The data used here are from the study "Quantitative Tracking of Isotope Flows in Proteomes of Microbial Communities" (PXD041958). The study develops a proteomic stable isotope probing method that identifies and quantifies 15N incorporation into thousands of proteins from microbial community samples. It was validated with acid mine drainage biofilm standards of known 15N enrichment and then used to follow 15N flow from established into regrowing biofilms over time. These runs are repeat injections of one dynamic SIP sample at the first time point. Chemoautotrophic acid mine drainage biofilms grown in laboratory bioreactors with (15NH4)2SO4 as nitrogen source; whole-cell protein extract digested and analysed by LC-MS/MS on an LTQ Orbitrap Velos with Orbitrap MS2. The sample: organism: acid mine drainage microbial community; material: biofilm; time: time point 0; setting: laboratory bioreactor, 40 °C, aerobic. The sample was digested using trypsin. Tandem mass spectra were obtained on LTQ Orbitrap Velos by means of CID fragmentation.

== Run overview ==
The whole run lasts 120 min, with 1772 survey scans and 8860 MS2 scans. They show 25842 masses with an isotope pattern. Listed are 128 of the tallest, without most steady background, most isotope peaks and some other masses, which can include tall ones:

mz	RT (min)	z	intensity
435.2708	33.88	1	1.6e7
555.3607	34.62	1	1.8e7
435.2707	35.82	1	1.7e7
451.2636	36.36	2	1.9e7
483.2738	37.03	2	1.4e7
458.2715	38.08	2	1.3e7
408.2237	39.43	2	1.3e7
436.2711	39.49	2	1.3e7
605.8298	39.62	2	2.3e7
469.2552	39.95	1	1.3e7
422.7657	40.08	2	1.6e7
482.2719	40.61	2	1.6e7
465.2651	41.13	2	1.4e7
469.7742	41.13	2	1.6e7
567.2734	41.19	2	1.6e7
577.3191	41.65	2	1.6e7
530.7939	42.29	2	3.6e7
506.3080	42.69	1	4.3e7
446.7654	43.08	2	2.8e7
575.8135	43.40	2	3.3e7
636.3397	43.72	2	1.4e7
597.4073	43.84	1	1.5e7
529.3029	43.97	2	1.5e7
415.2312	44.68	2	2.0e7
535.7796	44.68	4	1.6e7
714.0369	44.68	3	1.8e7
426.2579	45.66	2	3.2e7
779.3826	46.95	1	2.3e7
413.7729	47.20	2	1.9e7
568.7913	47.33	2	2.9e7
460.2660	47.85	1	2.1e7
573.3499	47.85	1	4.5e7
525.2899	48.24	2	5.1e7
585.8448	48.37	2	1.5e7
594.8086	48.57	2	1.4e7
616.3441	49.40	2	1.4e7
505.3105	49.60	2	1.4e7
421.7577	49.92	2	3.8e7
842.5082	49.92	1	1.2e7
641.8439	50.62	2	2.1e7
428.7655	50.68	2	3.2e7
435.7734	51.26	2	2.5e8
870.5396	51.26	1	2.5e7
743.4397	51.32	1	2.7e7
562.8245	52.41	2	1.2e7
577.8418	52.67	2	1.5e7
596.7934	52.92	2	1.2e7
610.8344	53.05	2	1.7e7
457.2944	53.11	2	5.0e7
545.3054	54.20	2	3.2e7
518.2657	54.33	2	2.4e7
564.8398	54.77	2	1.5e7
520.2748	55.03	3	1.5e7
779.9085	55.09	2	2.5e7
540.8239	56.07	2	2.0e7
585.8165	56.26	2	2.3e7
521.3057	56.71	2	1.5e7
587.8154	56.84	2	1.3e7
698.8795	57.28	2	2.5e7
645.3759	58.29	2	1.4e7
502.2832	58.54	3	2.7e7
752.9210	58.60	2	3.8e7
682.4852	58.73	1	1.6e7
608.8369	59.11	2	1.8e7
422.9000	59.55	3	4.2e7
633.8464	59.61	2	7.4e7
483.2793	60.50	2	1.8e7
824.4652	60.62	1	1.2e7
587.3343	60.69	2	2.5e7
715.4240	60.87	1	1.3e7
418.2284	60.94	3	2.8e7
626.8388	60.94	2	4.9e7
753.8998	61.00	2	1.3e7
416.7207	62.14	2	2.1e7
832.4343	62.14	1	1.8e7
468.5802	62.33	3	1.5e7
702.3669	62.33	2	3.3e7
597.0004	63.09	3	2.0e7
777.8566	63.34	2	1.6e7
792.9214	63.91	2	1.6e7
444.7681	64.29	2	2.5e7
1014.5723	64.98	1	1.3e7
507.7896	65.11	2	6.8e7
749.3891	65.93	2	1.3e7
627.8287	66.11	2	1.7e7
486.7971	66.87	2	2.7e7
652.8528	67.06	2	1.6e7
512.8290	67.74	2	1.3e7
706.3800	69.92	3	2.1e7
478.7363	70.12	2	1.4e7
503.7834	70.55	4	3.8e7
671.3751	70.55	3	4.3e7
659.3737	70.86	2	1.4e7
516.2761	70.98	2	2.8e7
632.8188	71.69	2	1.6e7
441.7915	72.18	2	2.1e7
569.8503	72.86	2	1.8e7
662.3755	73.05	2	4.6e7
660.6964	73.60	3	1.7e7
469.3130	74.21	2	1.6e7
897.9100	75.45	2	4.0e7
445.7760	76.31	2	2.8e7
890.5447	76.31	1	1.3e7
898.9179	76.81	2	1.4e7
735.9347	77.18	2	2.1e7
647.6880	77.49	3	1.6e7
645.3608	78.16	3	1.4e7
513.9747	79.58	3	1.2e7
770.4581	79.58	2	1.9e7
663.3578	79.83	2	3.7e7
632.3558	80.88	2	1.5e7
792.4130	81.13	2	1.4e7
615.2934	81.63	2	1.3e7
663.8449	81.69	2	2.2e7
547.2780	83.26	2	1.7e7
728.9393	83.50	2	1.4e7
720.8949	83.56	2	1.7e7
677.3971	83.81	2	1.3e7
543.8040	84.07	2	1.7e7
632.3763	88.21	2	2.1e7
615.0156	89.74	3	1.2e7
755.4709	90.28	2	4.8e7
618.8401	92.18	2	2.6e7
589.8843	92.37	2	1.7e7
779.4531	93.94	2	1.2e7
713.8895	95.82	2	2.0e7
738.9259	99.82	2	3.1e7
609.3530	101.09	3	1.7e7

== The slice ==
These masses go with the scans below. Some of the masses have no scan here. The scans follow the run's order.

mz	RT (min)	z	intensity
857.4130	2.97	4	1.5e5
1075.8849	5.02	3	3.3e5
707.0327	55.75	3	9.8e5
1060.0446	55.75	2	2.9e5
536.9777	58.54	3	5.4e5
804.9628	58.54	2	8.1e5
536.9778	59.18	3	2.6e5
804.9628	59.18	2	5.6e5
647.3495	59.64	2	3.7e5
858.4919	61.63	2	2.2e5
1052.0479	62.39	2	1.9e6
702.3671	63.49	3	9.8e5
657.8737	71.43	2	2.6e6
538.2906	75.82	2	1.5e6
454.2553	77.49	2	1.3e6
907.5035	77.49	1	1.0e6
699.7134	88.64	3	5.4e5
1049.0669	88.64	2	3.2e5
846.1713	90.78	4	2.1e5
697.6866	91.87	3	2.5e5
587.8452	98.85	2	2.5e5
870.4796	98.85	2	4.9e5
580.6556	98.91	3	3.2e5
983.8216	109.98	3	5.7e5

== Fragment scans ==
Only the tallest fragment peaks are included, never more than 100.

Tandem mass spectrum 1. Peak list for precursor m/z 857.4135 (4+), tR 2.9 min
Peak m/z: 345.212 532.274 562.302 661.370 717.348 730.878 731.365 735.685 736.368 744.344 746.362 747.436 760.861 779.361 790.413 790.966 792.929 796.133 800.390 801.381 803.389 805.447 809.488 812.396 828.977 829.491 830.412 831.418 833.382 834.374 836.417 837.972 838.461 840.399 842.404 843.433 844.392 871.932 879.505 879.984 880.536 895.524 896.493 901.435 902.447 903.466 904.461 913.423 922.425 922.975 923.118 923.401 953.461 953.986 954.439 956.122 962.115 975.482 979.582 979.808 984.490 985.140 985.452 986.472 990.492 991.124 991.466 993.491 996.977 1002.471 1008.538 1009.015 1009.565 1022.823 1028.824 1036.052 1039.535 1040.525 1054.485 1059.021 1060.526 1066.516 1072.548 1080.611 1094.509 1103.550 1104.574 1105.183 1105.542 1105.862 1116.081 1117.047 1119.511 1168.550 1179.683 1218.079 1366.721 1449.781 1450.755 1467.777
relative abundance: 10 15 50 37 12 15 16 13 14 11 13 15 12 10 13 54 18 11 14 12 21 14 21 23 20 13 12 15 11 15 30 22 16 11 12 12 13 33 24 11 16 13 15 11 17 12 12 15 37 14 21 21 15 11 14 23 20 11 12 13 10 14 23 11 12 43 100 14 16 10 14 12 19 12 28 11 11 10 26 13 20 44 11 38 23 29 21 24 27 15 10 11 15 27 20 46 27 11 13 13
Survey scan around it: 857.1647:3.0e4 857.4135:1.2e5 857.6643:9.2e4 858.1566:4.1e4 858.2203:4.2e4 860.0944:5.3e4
Matched peaks:
991.466 → y26^3+ M+1
562.302 → y5
1218.079 → b21^2+
1066.516 → y28^3+
991.124 → y26^3+
922.425 → b24^3+
661.370 → y6
871.932 → y16^2+
836.417 → y15^2+
1028.824 → y27^3+
1168.550 → b20^2+
1054.485 → y19^2+
1094.509 → b19-NH3^2+
812.396 → b21^3+
962.115 → y25^3+
996.977 → y18^2+
953.461 → y17^2+
913.423 → b16^2+
790.413 → y7
735.685 → b19^3+
760.861 → b13^2+
904.461 → y8
717.348 → b12^2+
842.404 → b14^2+
833.382 → b14-H2O^2+
1072.548 → y10-H2O
744.344 → y13^2+
779.361 → b20^3+
First choice: IDILSFRENTEDSYAAIEHMVSNEVAQCLK via the M+1 peak
Confidence: near certain, 99%

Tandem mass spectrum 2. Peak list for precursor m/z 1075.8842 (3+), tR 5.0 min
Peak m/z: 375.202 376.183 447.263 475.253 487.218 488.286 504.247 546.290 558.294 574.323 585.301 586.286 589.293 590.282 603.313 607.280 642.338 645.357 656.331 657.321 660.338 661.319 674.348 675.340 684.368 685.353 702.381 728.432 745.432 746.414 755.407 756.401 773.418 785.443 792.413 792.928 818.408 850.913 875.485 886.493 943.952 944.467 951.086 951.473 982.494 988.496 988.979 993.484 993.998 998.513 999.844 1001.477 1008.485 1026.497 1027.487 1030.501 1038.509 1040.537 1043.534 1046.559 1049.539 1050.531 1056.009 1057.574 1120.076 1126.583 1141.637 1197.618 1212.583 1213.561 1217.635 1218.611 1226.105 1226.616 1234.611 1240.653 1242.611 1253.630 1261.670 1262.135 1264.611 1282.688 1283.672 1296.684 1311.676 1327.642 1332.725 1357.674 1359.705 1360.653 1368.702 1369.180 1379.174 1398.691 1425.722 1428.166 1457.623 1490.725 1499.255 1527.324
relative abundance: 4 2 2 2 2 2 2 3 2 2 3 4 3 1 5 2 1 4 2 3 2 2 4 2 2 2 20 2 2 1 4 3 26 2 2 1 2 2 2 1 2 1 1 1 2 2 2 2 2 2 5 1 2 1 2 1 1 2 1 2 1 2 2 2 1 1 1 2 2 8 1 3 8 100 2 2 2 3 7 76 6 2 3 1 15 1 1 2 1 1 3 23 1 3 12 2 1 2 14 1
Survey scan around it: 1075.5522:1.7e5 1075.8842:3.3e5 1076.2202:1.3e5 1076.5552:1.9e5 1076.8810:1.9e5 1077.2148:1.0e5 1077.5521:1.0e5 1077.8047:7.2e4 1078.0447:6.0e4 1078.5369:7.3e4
Matched peaks:
1226.616 → y22^2+
1262.135 → y23^2+
773.418 → b7
1369.180 → y25^2+
702.381 → b6
1311.676 → y24^2+
1499.255 → y27^2+
1425.722 → y26^2+
1213.561 → y10
603.313 → b5
999.844 → y27^3+
755.407 → b7-H2O
586.286 → b5-NH3
375.202 → b3
585.301 → b5-H2O
1253.630 → y23-NH3^2+
475.253 → int. FIDV
684.368 → b6-H2O
488.286 → b4
607.280 → y10^2+
685.353 → b6-NH3
376.183 → int. FID
943.952 → y17^2+
993.484 → y18^2+
504.247 → int. QFID
850.913 → y15^2+
1126.583 → b10
First choice: VQFIDVAPQQIVSVATAMIPFLEHN[+0.9840]DANR via the M+1 peak
Confidence: very likely, 90%

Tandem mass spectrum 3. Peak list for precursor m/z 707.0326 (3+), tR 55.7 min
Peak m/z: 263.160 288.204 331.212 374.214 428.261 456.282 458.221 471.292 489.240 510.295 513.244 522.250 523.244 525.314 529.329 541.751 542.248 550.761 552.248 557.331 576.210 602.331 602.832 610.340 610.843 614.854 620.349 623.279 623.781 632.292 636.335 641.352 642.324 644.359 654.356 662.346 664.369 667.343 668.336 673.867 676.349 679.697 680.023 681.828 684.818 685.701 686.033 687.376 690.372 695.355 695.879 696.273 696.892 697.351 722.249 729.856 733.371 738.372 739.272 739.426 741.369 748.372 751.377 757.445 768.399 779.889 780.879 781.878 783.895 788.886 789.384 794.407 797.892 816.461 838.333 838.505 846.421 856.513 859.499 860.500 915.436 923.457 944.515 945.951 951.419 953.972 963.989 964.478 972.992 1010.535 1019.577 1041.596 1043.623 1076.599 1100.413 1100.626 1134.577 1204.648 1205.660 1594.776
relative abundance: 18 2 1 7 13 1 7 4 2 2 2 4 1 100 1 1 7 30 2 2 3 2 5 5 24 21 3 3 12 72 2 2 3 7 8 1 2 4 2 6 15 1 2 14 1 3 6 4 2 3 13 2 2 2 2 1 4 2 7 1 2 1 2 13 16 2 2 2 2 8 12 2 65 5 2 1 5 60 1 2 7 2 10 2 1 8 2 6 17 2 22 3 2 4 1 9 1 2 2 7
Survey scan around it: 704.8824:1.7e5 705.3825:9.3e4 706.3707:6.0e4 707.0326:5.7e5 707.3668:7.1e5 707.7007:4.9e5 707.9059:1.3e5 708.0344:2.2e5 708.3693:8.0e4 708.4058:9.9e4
Matched peaks:
525.314 → y5
632.292 → y11^2+
797.892 → b14^2+
856.513 → b8
550.761 → y10^2+
1019.577 → b9
263.160 → y5^2+
972.992 → b18^2+
768.399 → y7
676.349 → b12^2+
681.828 → y12^2+
428.261 → y4
757.445 → b7
789.384 → b14-NH3^2+
623.781 → y11-NH3^2+
788.886 → b14-H2O^2+
654.356 → y6
953.972 → y17^2+
644.359 → b6
458.221 → y8^2+
1594.776 → b14
915.436 → y8
542.248 → y10-NH3^2+
964.478 → b18-NH3^2+
686.033 → precursor-CH4SO^3+ M+1
846.421 → b15^2+
602.832 → b11^2+
522.250 → y9^2+
733.371 → b13^2+
667.343 → b12-H2O^2+
1076.599 → b10
685.701 → precursor-CH4SO^3+
557.331 → b5
738.372 → y13^2+
1205.660 → b11 M+1
1204.648 → b11
781.878 → y14^2+
510.295 → b9^2+
923.457 → b17^2+
513.244 → y9-H2O^2+
963.989 → b18-H2O^2+
751.377 → y7-NH3
729.856 → y13-NH3^2+
838.505 → b8-H2O
541.751 → y10-H2O^2+
456.282 → b4
331.212 → y3
First choice: VIDKTSLVYGQM[+15.9949]NEPPGVR
Confidence: near certain, 99%

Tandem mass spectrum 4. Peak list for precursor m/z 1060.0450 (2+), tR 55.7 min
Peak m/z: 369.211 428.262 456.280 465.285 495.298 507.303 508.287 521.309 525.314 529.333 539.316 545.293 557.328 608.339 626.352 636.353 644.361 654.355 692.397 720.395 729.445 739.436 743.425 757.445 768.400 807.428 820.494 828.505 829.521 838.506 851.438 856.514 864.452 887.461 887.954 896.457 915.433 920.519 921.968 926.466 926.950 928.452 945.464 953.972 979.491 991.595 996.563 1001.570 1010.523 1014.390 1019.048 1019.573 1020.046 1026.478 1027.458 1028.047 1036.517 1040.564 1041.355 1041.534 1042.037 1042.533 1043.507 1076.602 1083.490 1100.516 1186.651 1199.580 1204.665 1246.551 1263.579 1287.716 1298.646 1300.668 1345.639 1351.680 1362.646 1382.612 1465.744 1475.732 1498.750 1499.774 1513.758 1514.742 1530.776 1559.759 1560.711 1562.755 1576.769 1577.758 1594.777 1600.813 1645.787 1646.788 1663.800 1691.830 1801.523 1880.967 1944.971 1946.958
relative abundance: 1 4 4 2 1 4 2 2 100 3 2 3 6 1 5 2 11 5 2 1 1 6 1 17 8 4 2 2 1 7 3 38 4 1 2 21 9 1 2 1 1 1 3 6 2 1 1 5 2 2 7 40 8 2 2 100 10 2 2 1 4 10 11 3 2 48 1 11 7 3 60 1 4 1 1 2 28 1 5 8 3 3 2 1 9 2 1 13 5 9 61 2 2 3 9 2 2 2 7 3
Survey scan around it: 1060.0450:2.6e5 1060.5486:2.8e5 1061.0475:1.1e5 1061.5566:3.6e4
The same neutral mass as scan 3, at another charge and at about the same time. Recurring here: scan 3's b11, b14, y4, y5, y6, y7, y8 and y17^2+.
Matched peaks:
525.314 → y5
1028.047 → precursor-CH4SO^2+
1594.777 → b14
1263.579 → y11
1100.516 → y10
1019.573 → b9
856.514 → b8
1362.646 → y12
896.457 → y16^2+
757.445 → b7
1562.755 → y14
1199.580 → y11-CH4SO
644.361 → b6
1036.517 → y10-CH4SO
1577.758 → b14-NH3
915.433 → y8
1663.800 → y15
1530.776 → b14-CH4SO
768.400 → y7
1475.732 → y13
1204.665 → b11
838.506 → b8-H2O
1944.971 → b18
953.972 → y17^2+
739.436 → b7-H2O
557.328 → b5
1576.769 → b14-H2O
1465.744 → b13
626.352 → b6-H2O
654.355 → y6
1001.570 → b9-H2O
428.262 → y4
1298.646 → y12-CH4SO
864.452 → y16-CH4SO^2+
456.280 → b4
1076.602 → b10
1246.551 → y11-NH3
851.438 → y8-CH4SO
1646.788 → y15-NH3
945.464 → y17-NH3^2+
529.333 → a5
636.353 → y6-H2O
1351.680 → b12
508.287 → y5-NH3
1083.490 → y10-NH3
979.491 → y9-CH4SO
539.316 → b5-H2O
1010.523 → y18^2+
1645.787 → y15-H2O
921.968 → y17-CH4SO^2+
1026.478 → y9-NH3
1691.830 → b15
1880.967 → b18-CH4SO
887.461 → y16-H2O^2+
1186.651 → b11-H2O
First choice: VIDKTSLVYGQM[+15.9949]NEPPGVR
Confidence: near certain, 99%

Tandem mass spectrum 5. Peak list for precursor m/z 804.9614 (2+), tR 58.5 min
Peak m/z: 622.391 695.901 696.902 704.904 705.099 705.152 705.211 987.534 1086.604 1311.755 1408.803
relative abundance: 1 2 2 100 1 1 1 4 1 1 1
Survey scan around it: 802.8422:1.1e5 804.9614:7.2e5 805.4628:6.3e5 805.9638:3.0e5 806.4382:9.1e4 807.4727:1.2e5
Matched peaks:
704.904 → y13^2+
987.534 → y9
695.901 → y13-H2O^2+
622.391 → b6
1311.755 → y12
1408.803 → y13
1086.604 → y10
First choice: TVPPKVPIEIGETTK
Confidence: very likely, 90%

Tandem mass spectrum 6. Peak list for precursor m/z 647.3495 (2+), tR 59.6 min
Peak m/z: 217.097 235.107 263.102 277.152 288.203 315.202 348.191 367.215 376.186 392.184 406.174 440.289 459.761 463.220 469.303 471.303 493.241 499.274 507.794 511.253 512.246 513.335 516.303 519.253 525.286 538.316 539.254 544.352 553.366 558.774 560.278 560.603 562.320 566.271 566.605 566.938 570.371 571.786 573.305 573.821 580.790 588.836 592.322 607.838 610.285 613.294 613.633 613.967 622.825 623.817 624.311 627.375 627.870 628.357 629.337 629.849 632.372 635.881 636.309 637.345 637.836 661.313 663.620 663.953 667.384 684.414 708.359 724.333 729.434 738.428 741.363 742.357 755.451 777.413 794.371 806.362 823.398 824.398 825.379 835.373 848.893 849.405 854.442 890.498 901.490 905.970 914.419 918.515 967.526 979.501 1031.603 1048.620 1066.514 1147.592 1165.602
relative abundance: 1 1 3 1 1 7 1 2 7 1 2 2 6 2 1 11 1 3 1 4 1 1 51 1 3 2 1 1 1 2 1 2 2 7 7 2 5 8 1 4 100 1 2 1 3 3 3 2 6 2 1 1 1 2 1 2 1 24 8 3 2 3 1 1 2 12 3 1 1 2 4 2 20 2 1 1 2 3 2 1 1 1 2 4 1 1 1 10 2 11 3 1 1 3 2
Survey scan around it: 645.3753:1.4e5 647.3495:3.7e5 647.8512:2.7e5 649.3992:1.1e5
Matched peaks:
516.303 → y9^2+
755.451 → y7
684.414 → y6
979.501 → b8
471.303 → y4
918.515 → y8
376.186 → b3
315.202 → y3
459.761 → y8^2+
570.371 → y5
511.253 → a4
573.821 → y10^2+
610.285 → b5
263.102 → b2
1031.603 → y9
1147.592 → b10
738.428 → y7-NH3
823.398 → b7
463.220 → int. DLYA
667.384 → y6-NH3
539.254 → b4
901.490 → y8-NH3
507.794 → y9-NH3^2+
724.333 → b6
348.191 → a3
392.184 → int. DLY
235.107 → a2
First choice: FDLYANVRPAK
Confidence: near certain, 99%

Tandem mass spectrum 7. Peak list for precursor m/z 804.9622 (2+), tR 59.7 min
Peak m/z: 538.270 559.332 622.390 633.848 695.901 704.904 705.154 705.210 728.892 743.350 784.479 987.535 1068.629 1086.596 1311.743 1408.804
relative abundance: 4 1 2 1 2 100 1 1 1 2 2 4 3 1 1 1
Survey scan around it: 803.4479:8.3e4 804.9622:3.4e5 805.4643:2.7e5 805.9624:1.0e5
Same precursor as scan 5. Shared peaks include scan 5's b6, y9, y10, y12, y13 and y13^2+.
Matched peaks:
704.904 → y13^2+
987.535 → y9
695.901 → y13-H2O^2+
622.390 → b6
1311.743 → y12
1408.804 → y13
1086.596 → y10
First choice: TVPPKVPIEIGETTK
Confidence: very likely, 90%

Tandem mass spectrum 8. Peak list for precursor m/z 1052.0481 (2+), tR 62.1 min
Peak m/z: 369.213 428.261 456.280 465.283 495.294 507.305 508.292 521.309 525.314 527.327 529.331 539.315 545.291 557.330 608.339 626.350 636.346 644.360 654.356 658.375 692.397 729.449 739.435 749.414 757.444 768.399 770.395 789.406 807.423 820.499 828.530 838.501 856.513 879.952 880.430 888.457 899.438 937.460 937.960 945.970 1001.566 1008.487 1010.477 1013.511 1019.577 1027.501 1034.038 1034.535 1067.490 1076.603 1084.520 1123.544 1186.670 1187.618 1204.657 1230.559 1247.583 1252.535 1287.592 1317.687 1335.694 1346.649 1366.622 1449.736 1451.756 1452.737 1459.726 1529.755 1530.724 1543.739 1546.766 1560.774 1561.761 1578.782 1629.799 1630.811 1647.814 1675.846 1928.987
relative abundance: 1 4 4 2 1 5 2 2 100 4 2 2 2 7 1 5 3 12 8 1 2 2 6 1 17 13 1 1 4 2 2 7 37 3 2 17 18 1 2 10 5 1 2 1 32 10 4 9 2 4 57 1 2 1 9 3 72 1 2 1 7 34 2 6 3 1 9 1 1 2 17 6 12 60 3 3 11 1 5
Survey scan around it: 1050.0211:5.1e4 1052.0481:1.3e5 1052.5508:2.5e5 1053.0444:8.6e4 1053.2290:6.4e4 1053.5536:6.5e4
Relative to scan 4, this peptide measures about 15.99 Da lighter. The peaks in common include that scan's b8, b9, b10, b11, y4, y5, y6 and y7. Shifted by that mass: that scan's b12 to 1335.694, b13 to 1449.736, b14 to 1578.782, b15 to 1675.846, b18 to 1928.987.
Matched peaks:
525.314 → y5
1247.583 → y11
1578.782 → b14
1084.520 → y10
856.513 → b8
1346.649 → y12
1019.577 → b9
899.438 → y8
757.444 → b7
888.457 → y16^2+
1546.766 → y14
768.399 → y7
644.360 → b6
1561.761 → b14-NH3
1647.814 → y15
945.970 → y17^2+
1027.501 → y9
1459.726 → y13
1204.657 → b11
654.356 → y6
1335.694 → b12
557.330 → b5
838.501 → b8-H2O
1560.774 → b14-H2O
739.435 → b7-H2O
1449.736 → b13
1001.566 → b9-H2O
626.350 → b6-H2O
1928.987 → b18
428.261 → y4
456.280 → b4
1076.603 → b10
1230.559 → y11-NH3
879.952 → y16-NH3^2+
1630.811 → y15-H2O M+1
636.346 → y6-H2O
1629.799 → y15-H2O
937.960 → y17-NH3^2+ M+1
529.331 → a5
1067.490 → y10-NH3
729.449 → a7
1010.477 → y9-NH3
539.315 → b5-H2O
508.292 → y5-NH3
937.460 → y17-NH3^2+
1675.846 → b15
1317.687 → b12-H2O
First choice: VIDKTSLVYGQMNEPPGVR
Confidence: near certain, 99%

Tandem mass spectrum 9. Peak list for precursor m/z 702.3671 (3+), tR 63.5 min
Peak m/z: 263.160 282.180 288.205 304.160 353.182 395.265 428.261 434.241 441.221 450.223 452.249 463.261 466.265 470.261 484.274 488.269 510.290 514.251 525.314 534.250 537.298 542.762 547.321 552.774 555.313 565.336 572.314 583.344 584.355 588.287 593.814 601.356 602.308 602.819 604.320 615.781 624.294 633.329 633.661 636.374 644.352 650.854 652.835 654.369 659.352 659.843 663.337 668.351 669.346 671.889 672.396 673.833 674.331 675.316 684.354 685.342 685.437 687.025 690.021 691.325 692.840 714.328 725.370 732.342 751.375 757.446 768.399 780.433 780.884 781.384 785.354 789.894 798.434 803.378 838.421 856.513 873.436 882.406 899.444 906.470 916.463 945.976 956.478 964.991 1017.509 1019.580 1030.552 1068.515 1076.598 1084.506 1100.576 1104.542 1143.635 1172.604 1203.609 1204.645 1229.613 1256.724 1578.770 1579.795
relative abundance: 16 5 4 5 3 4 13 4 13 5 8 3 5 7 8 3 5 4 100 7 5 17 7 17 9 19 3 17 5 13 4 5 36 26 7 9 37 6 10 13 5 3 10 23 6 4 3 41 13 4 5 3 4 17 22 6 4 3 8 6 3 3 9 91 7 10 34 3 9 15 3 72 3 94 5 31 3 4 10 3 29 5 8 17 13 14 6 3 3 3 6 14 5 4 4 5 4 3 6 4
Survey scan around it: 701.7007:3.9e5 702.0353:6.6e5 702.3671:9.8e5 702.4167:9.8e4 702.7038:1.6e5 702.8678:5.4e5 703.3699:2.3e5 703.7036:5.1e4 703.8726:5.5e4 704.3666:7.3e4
Matched peaks:
525.314 → y5
789.894 → b14^2+
668.351 → b12^2+
624.294 → y11^2+
768.399 → y7
856.513 → b8
964.991 → b18^2+
542.762 → y10^2+
263.160 → y5^2+
781.384 → b14-NH3^2+
1019.580 → b9
428.261 → y4
441.221 → y8-H2O^2+
757.446 → b7
899.444 → y8
725.370 → b13^2+
780.884 → b14-H2O^2+
615.781 → y11-NH3^2+
956.478 → b18-NH3^2+
751.375 → y7-NH3
534.250 → y10-NH3^2+
659.352 → b12-H2O^2+
1578.770 → b14
450.223 → y8^2+
1204.645 → b11
945.976 → y17^2+
838.421 → b15^2+
510.290 → b9^2+
644.352 → b6
514.251 → y9^2+
659.843 → b12-NH3^2+
882.406 → y8-NH3
674.331 → y12^2+ M+1
1084.506 → y10
673.833 → y12^2+
1076.598 → b10
First choice: VIDKTSLVYGQMNEPPGVR via the M+2 peak
Confidence: near certain, 99%

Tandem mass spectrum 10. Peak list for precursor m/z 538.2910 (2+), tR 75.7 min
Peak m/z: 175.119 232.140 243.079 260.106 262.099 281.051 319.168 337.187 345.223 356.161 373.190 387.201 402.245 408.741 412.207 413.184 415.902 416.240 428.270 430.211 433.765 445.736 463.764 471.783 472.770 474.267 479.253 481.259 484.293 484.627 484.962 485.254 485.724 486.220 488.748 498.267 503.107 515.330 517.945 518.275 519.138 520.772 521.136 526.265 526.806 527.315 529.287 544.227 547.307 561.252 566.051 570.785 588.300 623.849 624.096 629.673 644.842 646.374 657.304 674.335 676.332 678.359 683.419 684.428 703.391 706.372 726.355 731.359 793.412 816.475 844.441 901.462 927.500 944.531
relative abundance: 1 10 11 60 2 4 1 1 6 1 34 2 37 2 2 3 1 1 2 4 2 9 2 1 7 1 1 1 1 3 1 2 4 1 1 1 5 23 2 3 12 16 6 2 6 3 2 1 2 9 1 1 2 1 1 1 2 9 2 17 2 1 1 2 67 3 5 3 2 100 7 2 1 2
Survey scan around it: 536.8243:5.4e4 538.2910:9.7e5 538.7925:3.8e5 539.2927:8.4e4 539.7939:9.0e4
Matched peaks:
816.475 → y8
703.391 → y7
260.106 → b2
402.245 → y4
373.190 → b3
515.330 → y5
674.335 → b6
243.079 → b2-NH3
232.140 → y2
561.252 → b5
646.374 → y6
472.770 → y9^2+
844.441 → b8
345.223 → y3
430.211 → b4
413.184 → b4-NH3
731.359 → b7
408.741 → y8^2+
657.304 → b6-NH3
944.531 → y9
529.287 → precursor-H2O^2+
901.462 → b9
175.119 → y1
927.500 → y9-NH3
356.161 → b3-NH3
544.227 → b5-NH3
First choice: MQIGMIGLGR
Confidence: near certain, 99%

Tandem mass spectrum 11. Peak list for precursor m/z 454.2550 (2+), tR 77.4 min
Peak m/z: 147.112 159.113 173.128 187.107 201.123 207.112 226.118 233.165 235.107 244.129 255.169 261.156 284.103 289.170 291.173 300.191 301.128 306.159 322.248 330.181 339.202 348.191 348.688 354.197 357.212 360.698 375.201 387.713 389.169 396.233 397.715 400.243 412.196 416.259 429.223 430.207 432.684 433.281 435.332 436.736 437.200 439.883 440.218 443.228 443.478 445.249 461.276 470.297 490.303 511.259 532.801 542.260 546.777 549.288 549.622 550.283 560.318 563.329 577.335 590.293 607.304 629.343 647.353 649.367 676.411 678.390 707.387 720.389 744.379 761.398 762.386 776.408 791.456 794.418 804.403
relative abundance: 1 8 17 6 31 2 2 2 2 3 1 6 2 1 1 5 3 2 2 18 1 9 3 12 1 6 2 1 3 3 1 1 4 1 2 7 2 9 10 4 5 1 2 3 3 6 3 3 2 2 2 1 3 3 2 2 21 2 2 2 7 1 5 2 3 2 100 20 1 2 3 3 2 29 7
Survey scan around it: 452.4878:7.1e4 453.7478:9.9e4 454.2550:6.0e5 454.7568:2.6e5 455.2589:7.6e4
Matched peaks:
707.387 → y5
201.123 → b2
794.418 → y6
560.318 → y4
330.181 → b3-H2O
173.128 → a2
354.197 → y5^2+
348.191 → b3
433.281 → a4
430.207 → y3-NH3
261.156 → y2
445.249 → precursor-H2O^2+
647.353 → b5
301.128 → int. WN
776.408 → y6-H2O
461.276 → b4
244.129 → y2-NH3
761.398 → b6
207.112 → int. SF-CO
429.223 → y3-H2O
235.107 → int. SF
147.112 → y1
629.343 → b5-H2O
397.715 → y6^2+
First choice: ISFLWNK
Confidence: near certain, 99%

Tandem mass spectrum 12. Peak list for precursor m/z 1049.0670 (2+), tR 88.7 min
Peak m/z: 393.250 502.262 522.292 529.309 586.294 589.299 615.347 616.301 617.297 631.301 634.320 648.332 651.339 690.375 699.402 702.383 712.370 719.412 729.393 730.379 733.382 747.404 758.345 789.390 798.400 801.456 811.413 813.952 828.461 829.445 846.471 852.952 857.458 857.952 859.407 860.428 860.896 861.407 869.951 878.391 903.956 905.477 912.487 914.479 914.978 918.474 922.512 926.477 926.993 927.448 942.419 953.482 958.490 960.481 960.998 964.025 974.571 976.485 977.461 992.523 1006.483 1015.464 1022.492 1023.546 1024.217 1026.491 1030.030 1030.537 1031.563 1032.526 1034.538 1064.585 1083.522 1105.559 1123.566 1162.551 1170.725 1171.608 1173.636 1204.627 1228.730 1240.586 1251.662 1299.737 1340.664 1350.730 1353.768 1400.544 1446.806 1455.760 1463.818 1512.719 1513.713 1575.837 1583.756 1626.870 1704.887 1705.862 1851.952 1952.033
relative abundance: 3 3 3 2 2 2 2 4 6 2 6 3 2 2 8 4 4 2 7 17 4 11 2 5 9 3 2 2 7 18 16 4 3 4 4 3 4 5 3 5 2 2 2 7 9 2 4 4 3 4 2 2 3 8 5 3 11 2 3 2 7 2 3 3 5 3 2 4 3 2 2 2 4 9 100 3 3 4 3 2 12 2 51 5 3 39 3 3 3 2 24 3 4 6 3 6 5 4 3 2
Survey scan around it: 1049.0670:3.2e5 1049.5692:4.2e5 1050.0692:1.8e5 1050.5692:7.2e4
Matched peaks:
1123.566 → y9
1251.662 → y10
1350.730 → y11
1463.818 → y12
829.445 → b8-NH3
730.379 → b7-NH3
846.471 → b8
974.571 → b9
747.404 → b7
914.978 → y15^2+ M+1
798.400 → y6
1105.559 → y9-H2O
828.461 → b8-H2O
729.393 → b7-H2O
914.479 → y15^2+
634.320 → b6
617.297 → b6-NH3
1626.870 → y13
1575.837 → b14
1299.737 → b12
1704.887 → b15
616.301 → b6-H2O
927.448 → y7
852.952 → b15^2+
926.477 → b16^2+
522.292 → y4
393.250 → y3
857.458 → y14^2+
964.025 → y16^2+
1851.952 → b16
1446.806 → b13
651.339 → y5
719.412 → a7
905.477 → y15-H2O^2+
813.952 → y13^2+
992.523 → y17^2+
First choice: LGVNSYIVKPVEFEEFVK
Confidence: near certain, 99%

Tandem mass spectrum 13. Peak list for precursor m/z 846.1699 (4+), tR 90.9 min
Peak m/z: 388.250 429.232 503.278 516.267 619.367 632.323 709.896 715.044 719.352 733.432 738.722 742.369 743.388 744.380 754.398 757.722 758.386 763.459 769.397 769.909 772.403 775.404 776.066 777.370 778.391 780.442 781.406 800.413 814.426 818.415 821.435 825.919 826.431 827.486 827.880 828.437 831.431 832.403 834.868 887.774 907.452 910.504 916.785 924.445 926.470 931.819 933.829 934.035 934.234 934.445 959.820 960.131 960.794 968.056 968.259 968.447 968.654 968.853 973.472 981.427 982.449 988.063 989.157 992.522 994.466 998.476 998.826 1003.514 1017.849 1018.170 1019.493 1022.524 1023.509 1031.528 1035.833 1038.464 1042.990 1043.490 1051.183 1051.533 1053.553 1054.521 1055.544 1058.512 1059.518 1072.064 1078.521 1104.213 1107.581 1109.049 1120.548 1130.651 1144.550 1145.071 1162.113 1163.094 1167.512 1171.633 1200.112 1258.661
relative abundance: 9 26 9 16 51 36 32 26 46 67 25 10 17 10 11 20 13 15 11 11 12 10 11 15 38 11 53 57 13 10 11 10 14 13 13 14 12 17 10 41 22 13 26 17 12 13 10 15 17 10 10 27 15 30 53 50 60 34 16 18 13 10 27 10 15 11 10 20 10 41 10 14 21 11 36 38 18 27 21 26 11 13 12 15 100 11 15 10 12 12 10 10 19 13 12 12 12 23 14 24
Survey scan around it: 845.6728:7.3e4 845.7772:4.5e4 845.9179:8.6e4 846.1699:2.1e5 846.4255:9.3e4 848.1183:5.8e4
Matched peaks:
1059.518 → b31^3+
800.413 → b24^3+
781.406 → b23^3+
719.352 → y7
887.774 → b26^3+
1038.464 → y10
1035.833 → b30^3+
632.323 → y6
916.785 → b27^3+
1051.533 → y31^3+
429.232 → b12^3+
715.044 → b20^3+
738.722 → b21^3+
757.722 → b22^3+
981.427 → y9
832.403 → y8-H2O
1078.521 → b32^3+
1200.112 → b24^2+
831.431 → b8-NH3
1163.094 → b23-NH3^2+
1107.581 → b21^2+
1072.064 → b20^2+
744.380 → b14^2+
388.250 → y4
503.278 → y5
First choice: NIDIAAHIDHGKTTLSDNLIAGAGMMSEDLAGK via the M+2 peak
Confidence: likely, 75%

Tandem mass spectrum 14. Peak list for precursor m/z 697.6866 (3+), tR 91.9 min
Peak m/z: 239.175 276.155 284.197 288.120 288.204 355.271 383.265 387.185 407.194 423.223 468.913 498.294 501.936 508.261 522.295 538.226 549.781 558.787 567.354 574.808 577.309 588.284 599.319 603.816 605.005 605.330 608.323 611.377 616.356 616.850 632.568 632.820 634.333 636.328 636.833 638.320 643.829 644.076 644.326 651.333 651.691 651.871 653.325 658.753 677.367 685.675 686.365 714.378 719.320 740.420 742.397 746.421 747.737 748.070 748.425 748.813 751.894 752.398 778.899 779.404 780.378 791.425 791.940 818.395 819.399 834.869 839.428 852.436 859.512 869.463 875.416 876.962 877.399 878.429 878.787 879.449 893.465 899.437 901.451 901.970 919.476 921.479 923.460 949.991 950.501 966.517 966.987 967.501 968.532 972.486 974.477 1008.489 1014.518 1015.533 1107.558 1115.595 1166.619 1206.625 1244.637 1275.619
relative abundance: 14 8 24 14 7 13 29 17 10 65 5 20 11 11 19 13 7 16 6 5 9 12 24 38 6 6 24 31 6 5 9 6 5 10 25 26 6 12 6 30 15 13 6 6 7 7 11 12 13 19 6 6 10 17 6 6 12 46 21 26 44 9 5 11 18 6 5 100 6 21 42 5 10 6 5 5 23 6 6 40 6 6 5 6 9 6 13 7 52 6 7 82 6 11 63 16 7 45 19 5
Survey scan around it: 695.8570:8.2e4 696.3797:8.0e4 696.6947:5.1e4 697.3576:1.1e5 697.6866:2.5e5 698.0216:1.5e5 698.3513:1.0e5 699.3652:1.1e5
Matched peaks:
852.436 → y14^2+
752.398 → b14^2+ M+1
875.416 → y7
901.970 → y15^2+
779.404 → y13^2+ M+1
636.833 → b12^2+
599.319 → b11-H2O^2+
608.323 → b11^2+
893.465 → y15-NH3^2+
778.899 → y13^2+
819.399 → b7
387.185 → b4
558.787 → b10^2+
288.120 → b3
719.320 → y5
751.894 → b14^2+
714.378 → y12^2+
588.284 → y4
686.365 → b13^2+
1015.533 → b9
508.261 → b9^2+
818.395 → y6
636.328 → y11^2+
677.367 → b13-H2O^2+
974.477 → y8
549.781 → b10-H2O^2+
972.486 → b17^2+
899.437 → b8-NH3
First choice: TGEVFERPVTVGVMYMFK via the M+1 peak
Confidence: near certain, 99%

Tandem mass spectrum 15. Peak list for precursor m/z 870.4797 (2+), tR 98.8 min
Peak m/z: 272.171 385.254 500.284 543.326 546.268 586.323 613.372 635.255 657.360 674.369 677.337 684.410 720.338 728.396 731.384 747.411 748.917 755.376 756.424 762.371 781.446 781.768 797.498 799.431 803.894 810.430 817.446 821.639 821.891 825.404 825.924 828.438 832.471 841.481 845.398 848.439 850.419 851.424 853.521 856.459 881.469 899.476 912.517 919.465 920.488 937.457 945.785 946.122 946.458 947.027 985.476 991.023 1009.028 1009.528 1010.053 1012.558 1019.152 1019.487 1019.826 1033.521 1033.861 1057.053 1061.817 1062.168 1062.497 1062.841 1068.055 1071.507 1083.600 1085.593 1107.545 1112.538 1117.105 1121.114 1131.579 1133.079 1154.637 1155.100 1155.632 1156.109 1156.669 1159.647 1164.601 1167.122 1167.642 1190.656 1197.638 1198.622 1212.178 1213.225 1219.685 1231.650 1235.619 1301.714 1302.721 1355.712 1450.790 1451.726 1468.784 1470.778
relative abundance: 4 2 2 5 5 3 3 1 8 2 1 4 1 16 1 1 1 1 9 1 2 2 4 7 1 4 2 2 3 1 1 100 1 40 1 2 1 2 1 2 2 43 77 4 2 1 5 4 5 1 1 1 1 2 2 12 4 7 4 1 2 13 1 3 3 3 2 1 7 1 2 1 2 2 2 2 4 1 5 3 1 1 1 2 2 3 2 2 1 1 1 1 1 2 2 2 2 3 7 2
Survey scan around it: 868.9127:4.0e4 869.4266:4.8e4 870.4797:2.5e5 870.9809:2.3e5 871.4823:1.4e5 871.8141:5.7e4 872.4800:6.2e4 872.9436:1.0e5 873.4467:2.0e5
Matched peaks:
828.438 → y8
912.517 → b9
899.476 → y9
841.481 → b8
728.396 → b7
1012.558 → y10
756.424 → y15^2+
657.360 → b6
1083.600 → y11
1468.784 → b15
543.326 → y5
1155.632 → y12 M+1
810.430 → y8-H2O
272.171 → y2
1154.637 → y12
586.323 → b5
613.372 → int. PIFAAL
1450.790 → b15-H2O
1197.638 → b12
881.469 → y9-H2O
385.254 → y3
1355.712 → b14
1302.721 → y13 M+1
1301.714 → y13
500.284 → int. PIFAA
674.369 → y6
747.411 → y15-H2O^2+
731.384 → y7
First choice: LDPIFAALAPGMGTIPR
Confidence: near certain, 99%

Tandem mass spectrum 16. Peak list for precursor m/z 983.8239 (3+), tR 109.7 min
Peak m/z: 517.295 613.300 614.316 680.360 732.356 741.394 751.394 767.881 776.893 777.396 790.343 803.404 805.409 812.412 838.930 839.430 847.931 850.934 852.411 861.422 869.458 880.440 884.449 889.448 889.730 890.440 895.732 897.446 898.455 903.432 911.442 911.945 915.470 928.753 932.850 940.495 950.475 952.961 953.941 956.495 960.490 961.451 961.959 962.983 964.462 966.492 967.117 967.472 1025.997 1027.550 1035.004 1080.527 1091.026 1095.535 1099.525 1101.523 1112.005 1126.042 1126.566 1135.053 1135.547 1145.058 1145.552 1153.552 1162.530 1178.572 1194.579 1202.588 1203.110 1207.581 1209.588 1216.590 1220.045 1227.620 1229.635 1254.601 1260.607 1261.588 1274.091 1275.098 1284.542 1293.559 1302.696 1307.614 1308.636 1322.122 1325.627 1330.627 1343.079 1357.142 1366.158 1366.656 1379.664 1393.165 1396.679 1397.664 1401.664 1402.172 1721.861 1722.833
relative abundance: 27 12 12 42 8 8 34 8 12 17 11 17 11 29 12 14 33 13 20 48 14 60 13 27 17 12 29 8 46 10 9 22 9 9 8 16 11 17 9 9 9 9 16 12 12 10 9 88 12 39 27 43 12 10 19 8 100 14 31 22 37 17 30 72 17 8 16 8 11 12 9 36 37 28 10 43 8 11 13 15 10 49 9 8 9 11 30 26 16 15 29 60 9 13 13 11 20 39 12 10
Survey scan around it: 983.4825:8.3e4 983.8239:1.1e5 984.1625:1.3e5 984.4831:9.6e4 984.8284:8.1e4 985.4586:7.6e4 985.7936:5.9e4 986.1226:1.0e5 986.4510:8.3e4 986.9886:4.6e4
Matched peaks:
967.472 → y9
1153.552 → y10
880.440 → y8
1366.656 → b25^2+ M+1
861.422 → y16^2+
898.455 → b17^2+
1254.601 → y11
680.360 → y6
1402.172 → b26^2+ M+1
1135.547 → y10-H2O
1216.590 → b22^2+
751.394 → y7
847.931 → b16^2+
1126.566 → b10
1325.627 → y12
1366.158 → b25^2+
812.412 → b15^2+
1227.620 → b11
517.295 → y5
889.448 → b17-H2O^2+
1035.004 → b19^2+
1330.627 → b24^2+
911.945 → y17^2+
1135.053 → b21^2+
852.411 → y16-H2O^2+
1401.664 → b26^2+
1099.525 → b20^2+
777.396 → b14^2+ M+1
803.404 → b15-H2O^2+
940.495 → b9
1357.142 → b25-H2O^2+
839.430 → b16-H2O^2+ M+1
869.458 → b8
1126.042 → b21-H2O^2+
1396.679 → y13
1393.165 → b26-NH3^2+
1274.091 → b23^2+
1721.861 → y16
776.893 → b14^2+
838.930 → b16-H2O^2+
1207.581 → b22-H2O^2+
614.316 → b11^2+
1025.997 → b19-H2O^2+
1322.122 → b24-NH3^2+
903.432 → y17-NH3^2+
1095.535 → y21-H2O^2+
1379.664 → y13-NH3
1209.588 → b11-H2O
741.394 → b6
767.881 → b14-H2O^2+
1307.614 → y12-H2O
First choice: TLEHFLGAAWTPEVAATWSEAYN[+0.9840]LAAK via the M+1 peak
Confidence: very likely, 90%

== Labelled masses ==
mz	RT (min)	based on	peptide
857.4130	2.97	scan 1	IDILSFRENTEDSYAAIEHMVSNEVAQCLK via the M+1 peak
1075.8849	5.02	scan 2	VQFIDVAPQQIVSVATAMIPFLEHN[+0.9840]DANR via the M+1 peak
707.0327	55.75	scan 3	VIDKTSLVYGQM[+15.9949]NEPPGVR
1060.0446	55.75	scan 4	VIDKTSLVYGQM[+15.9949]NEPPGVR
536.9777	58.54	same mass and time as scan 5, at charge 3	TVPPKVPIEIGETTK
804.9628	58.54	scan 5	TVPPKVPIEIGETTK
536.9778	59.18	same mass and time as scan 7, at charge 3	TVPPKVPIEIGETTK
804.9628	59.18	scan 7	TVPPKVPIEIGETTK
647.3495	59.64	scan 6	FDLYANVRPAK
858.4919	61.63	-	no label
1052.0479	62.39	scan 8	VIDKTSLVYGQMNEPPGVR
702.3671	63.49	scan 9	VIDKTSLVYGQMNEPPGVR via the M+2 peak
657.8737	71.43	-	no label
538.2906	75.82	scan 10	MQIGMIGLGR
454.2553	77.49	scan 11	ISFLWNK
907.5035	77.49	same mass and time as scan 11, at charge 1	ISFLWNK
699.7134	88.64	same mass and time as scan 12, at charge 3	LGVNSYIVKPVEFEEFVK
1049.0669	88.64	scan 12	LGVNSYIVKPVEFEEFVK
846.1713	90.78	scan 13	NIDIAAHIDHGKTTLSDNLIAGAGMMSEDLAGK via the M+2 peak (uncertain)
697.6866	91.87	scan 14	TGEVFERPVTVGVMYMFK via the M+1 peak
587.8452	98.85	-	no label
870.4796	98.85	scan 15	LDPIFAALAPGMGTIPR
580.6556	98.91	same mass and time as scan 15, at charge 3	LDPIFAALAPGMGTIPR
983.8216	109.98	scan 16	TLEHFLGAAWTPEVAATWSEAYN[+0.9840]LAAK via the M+1 peak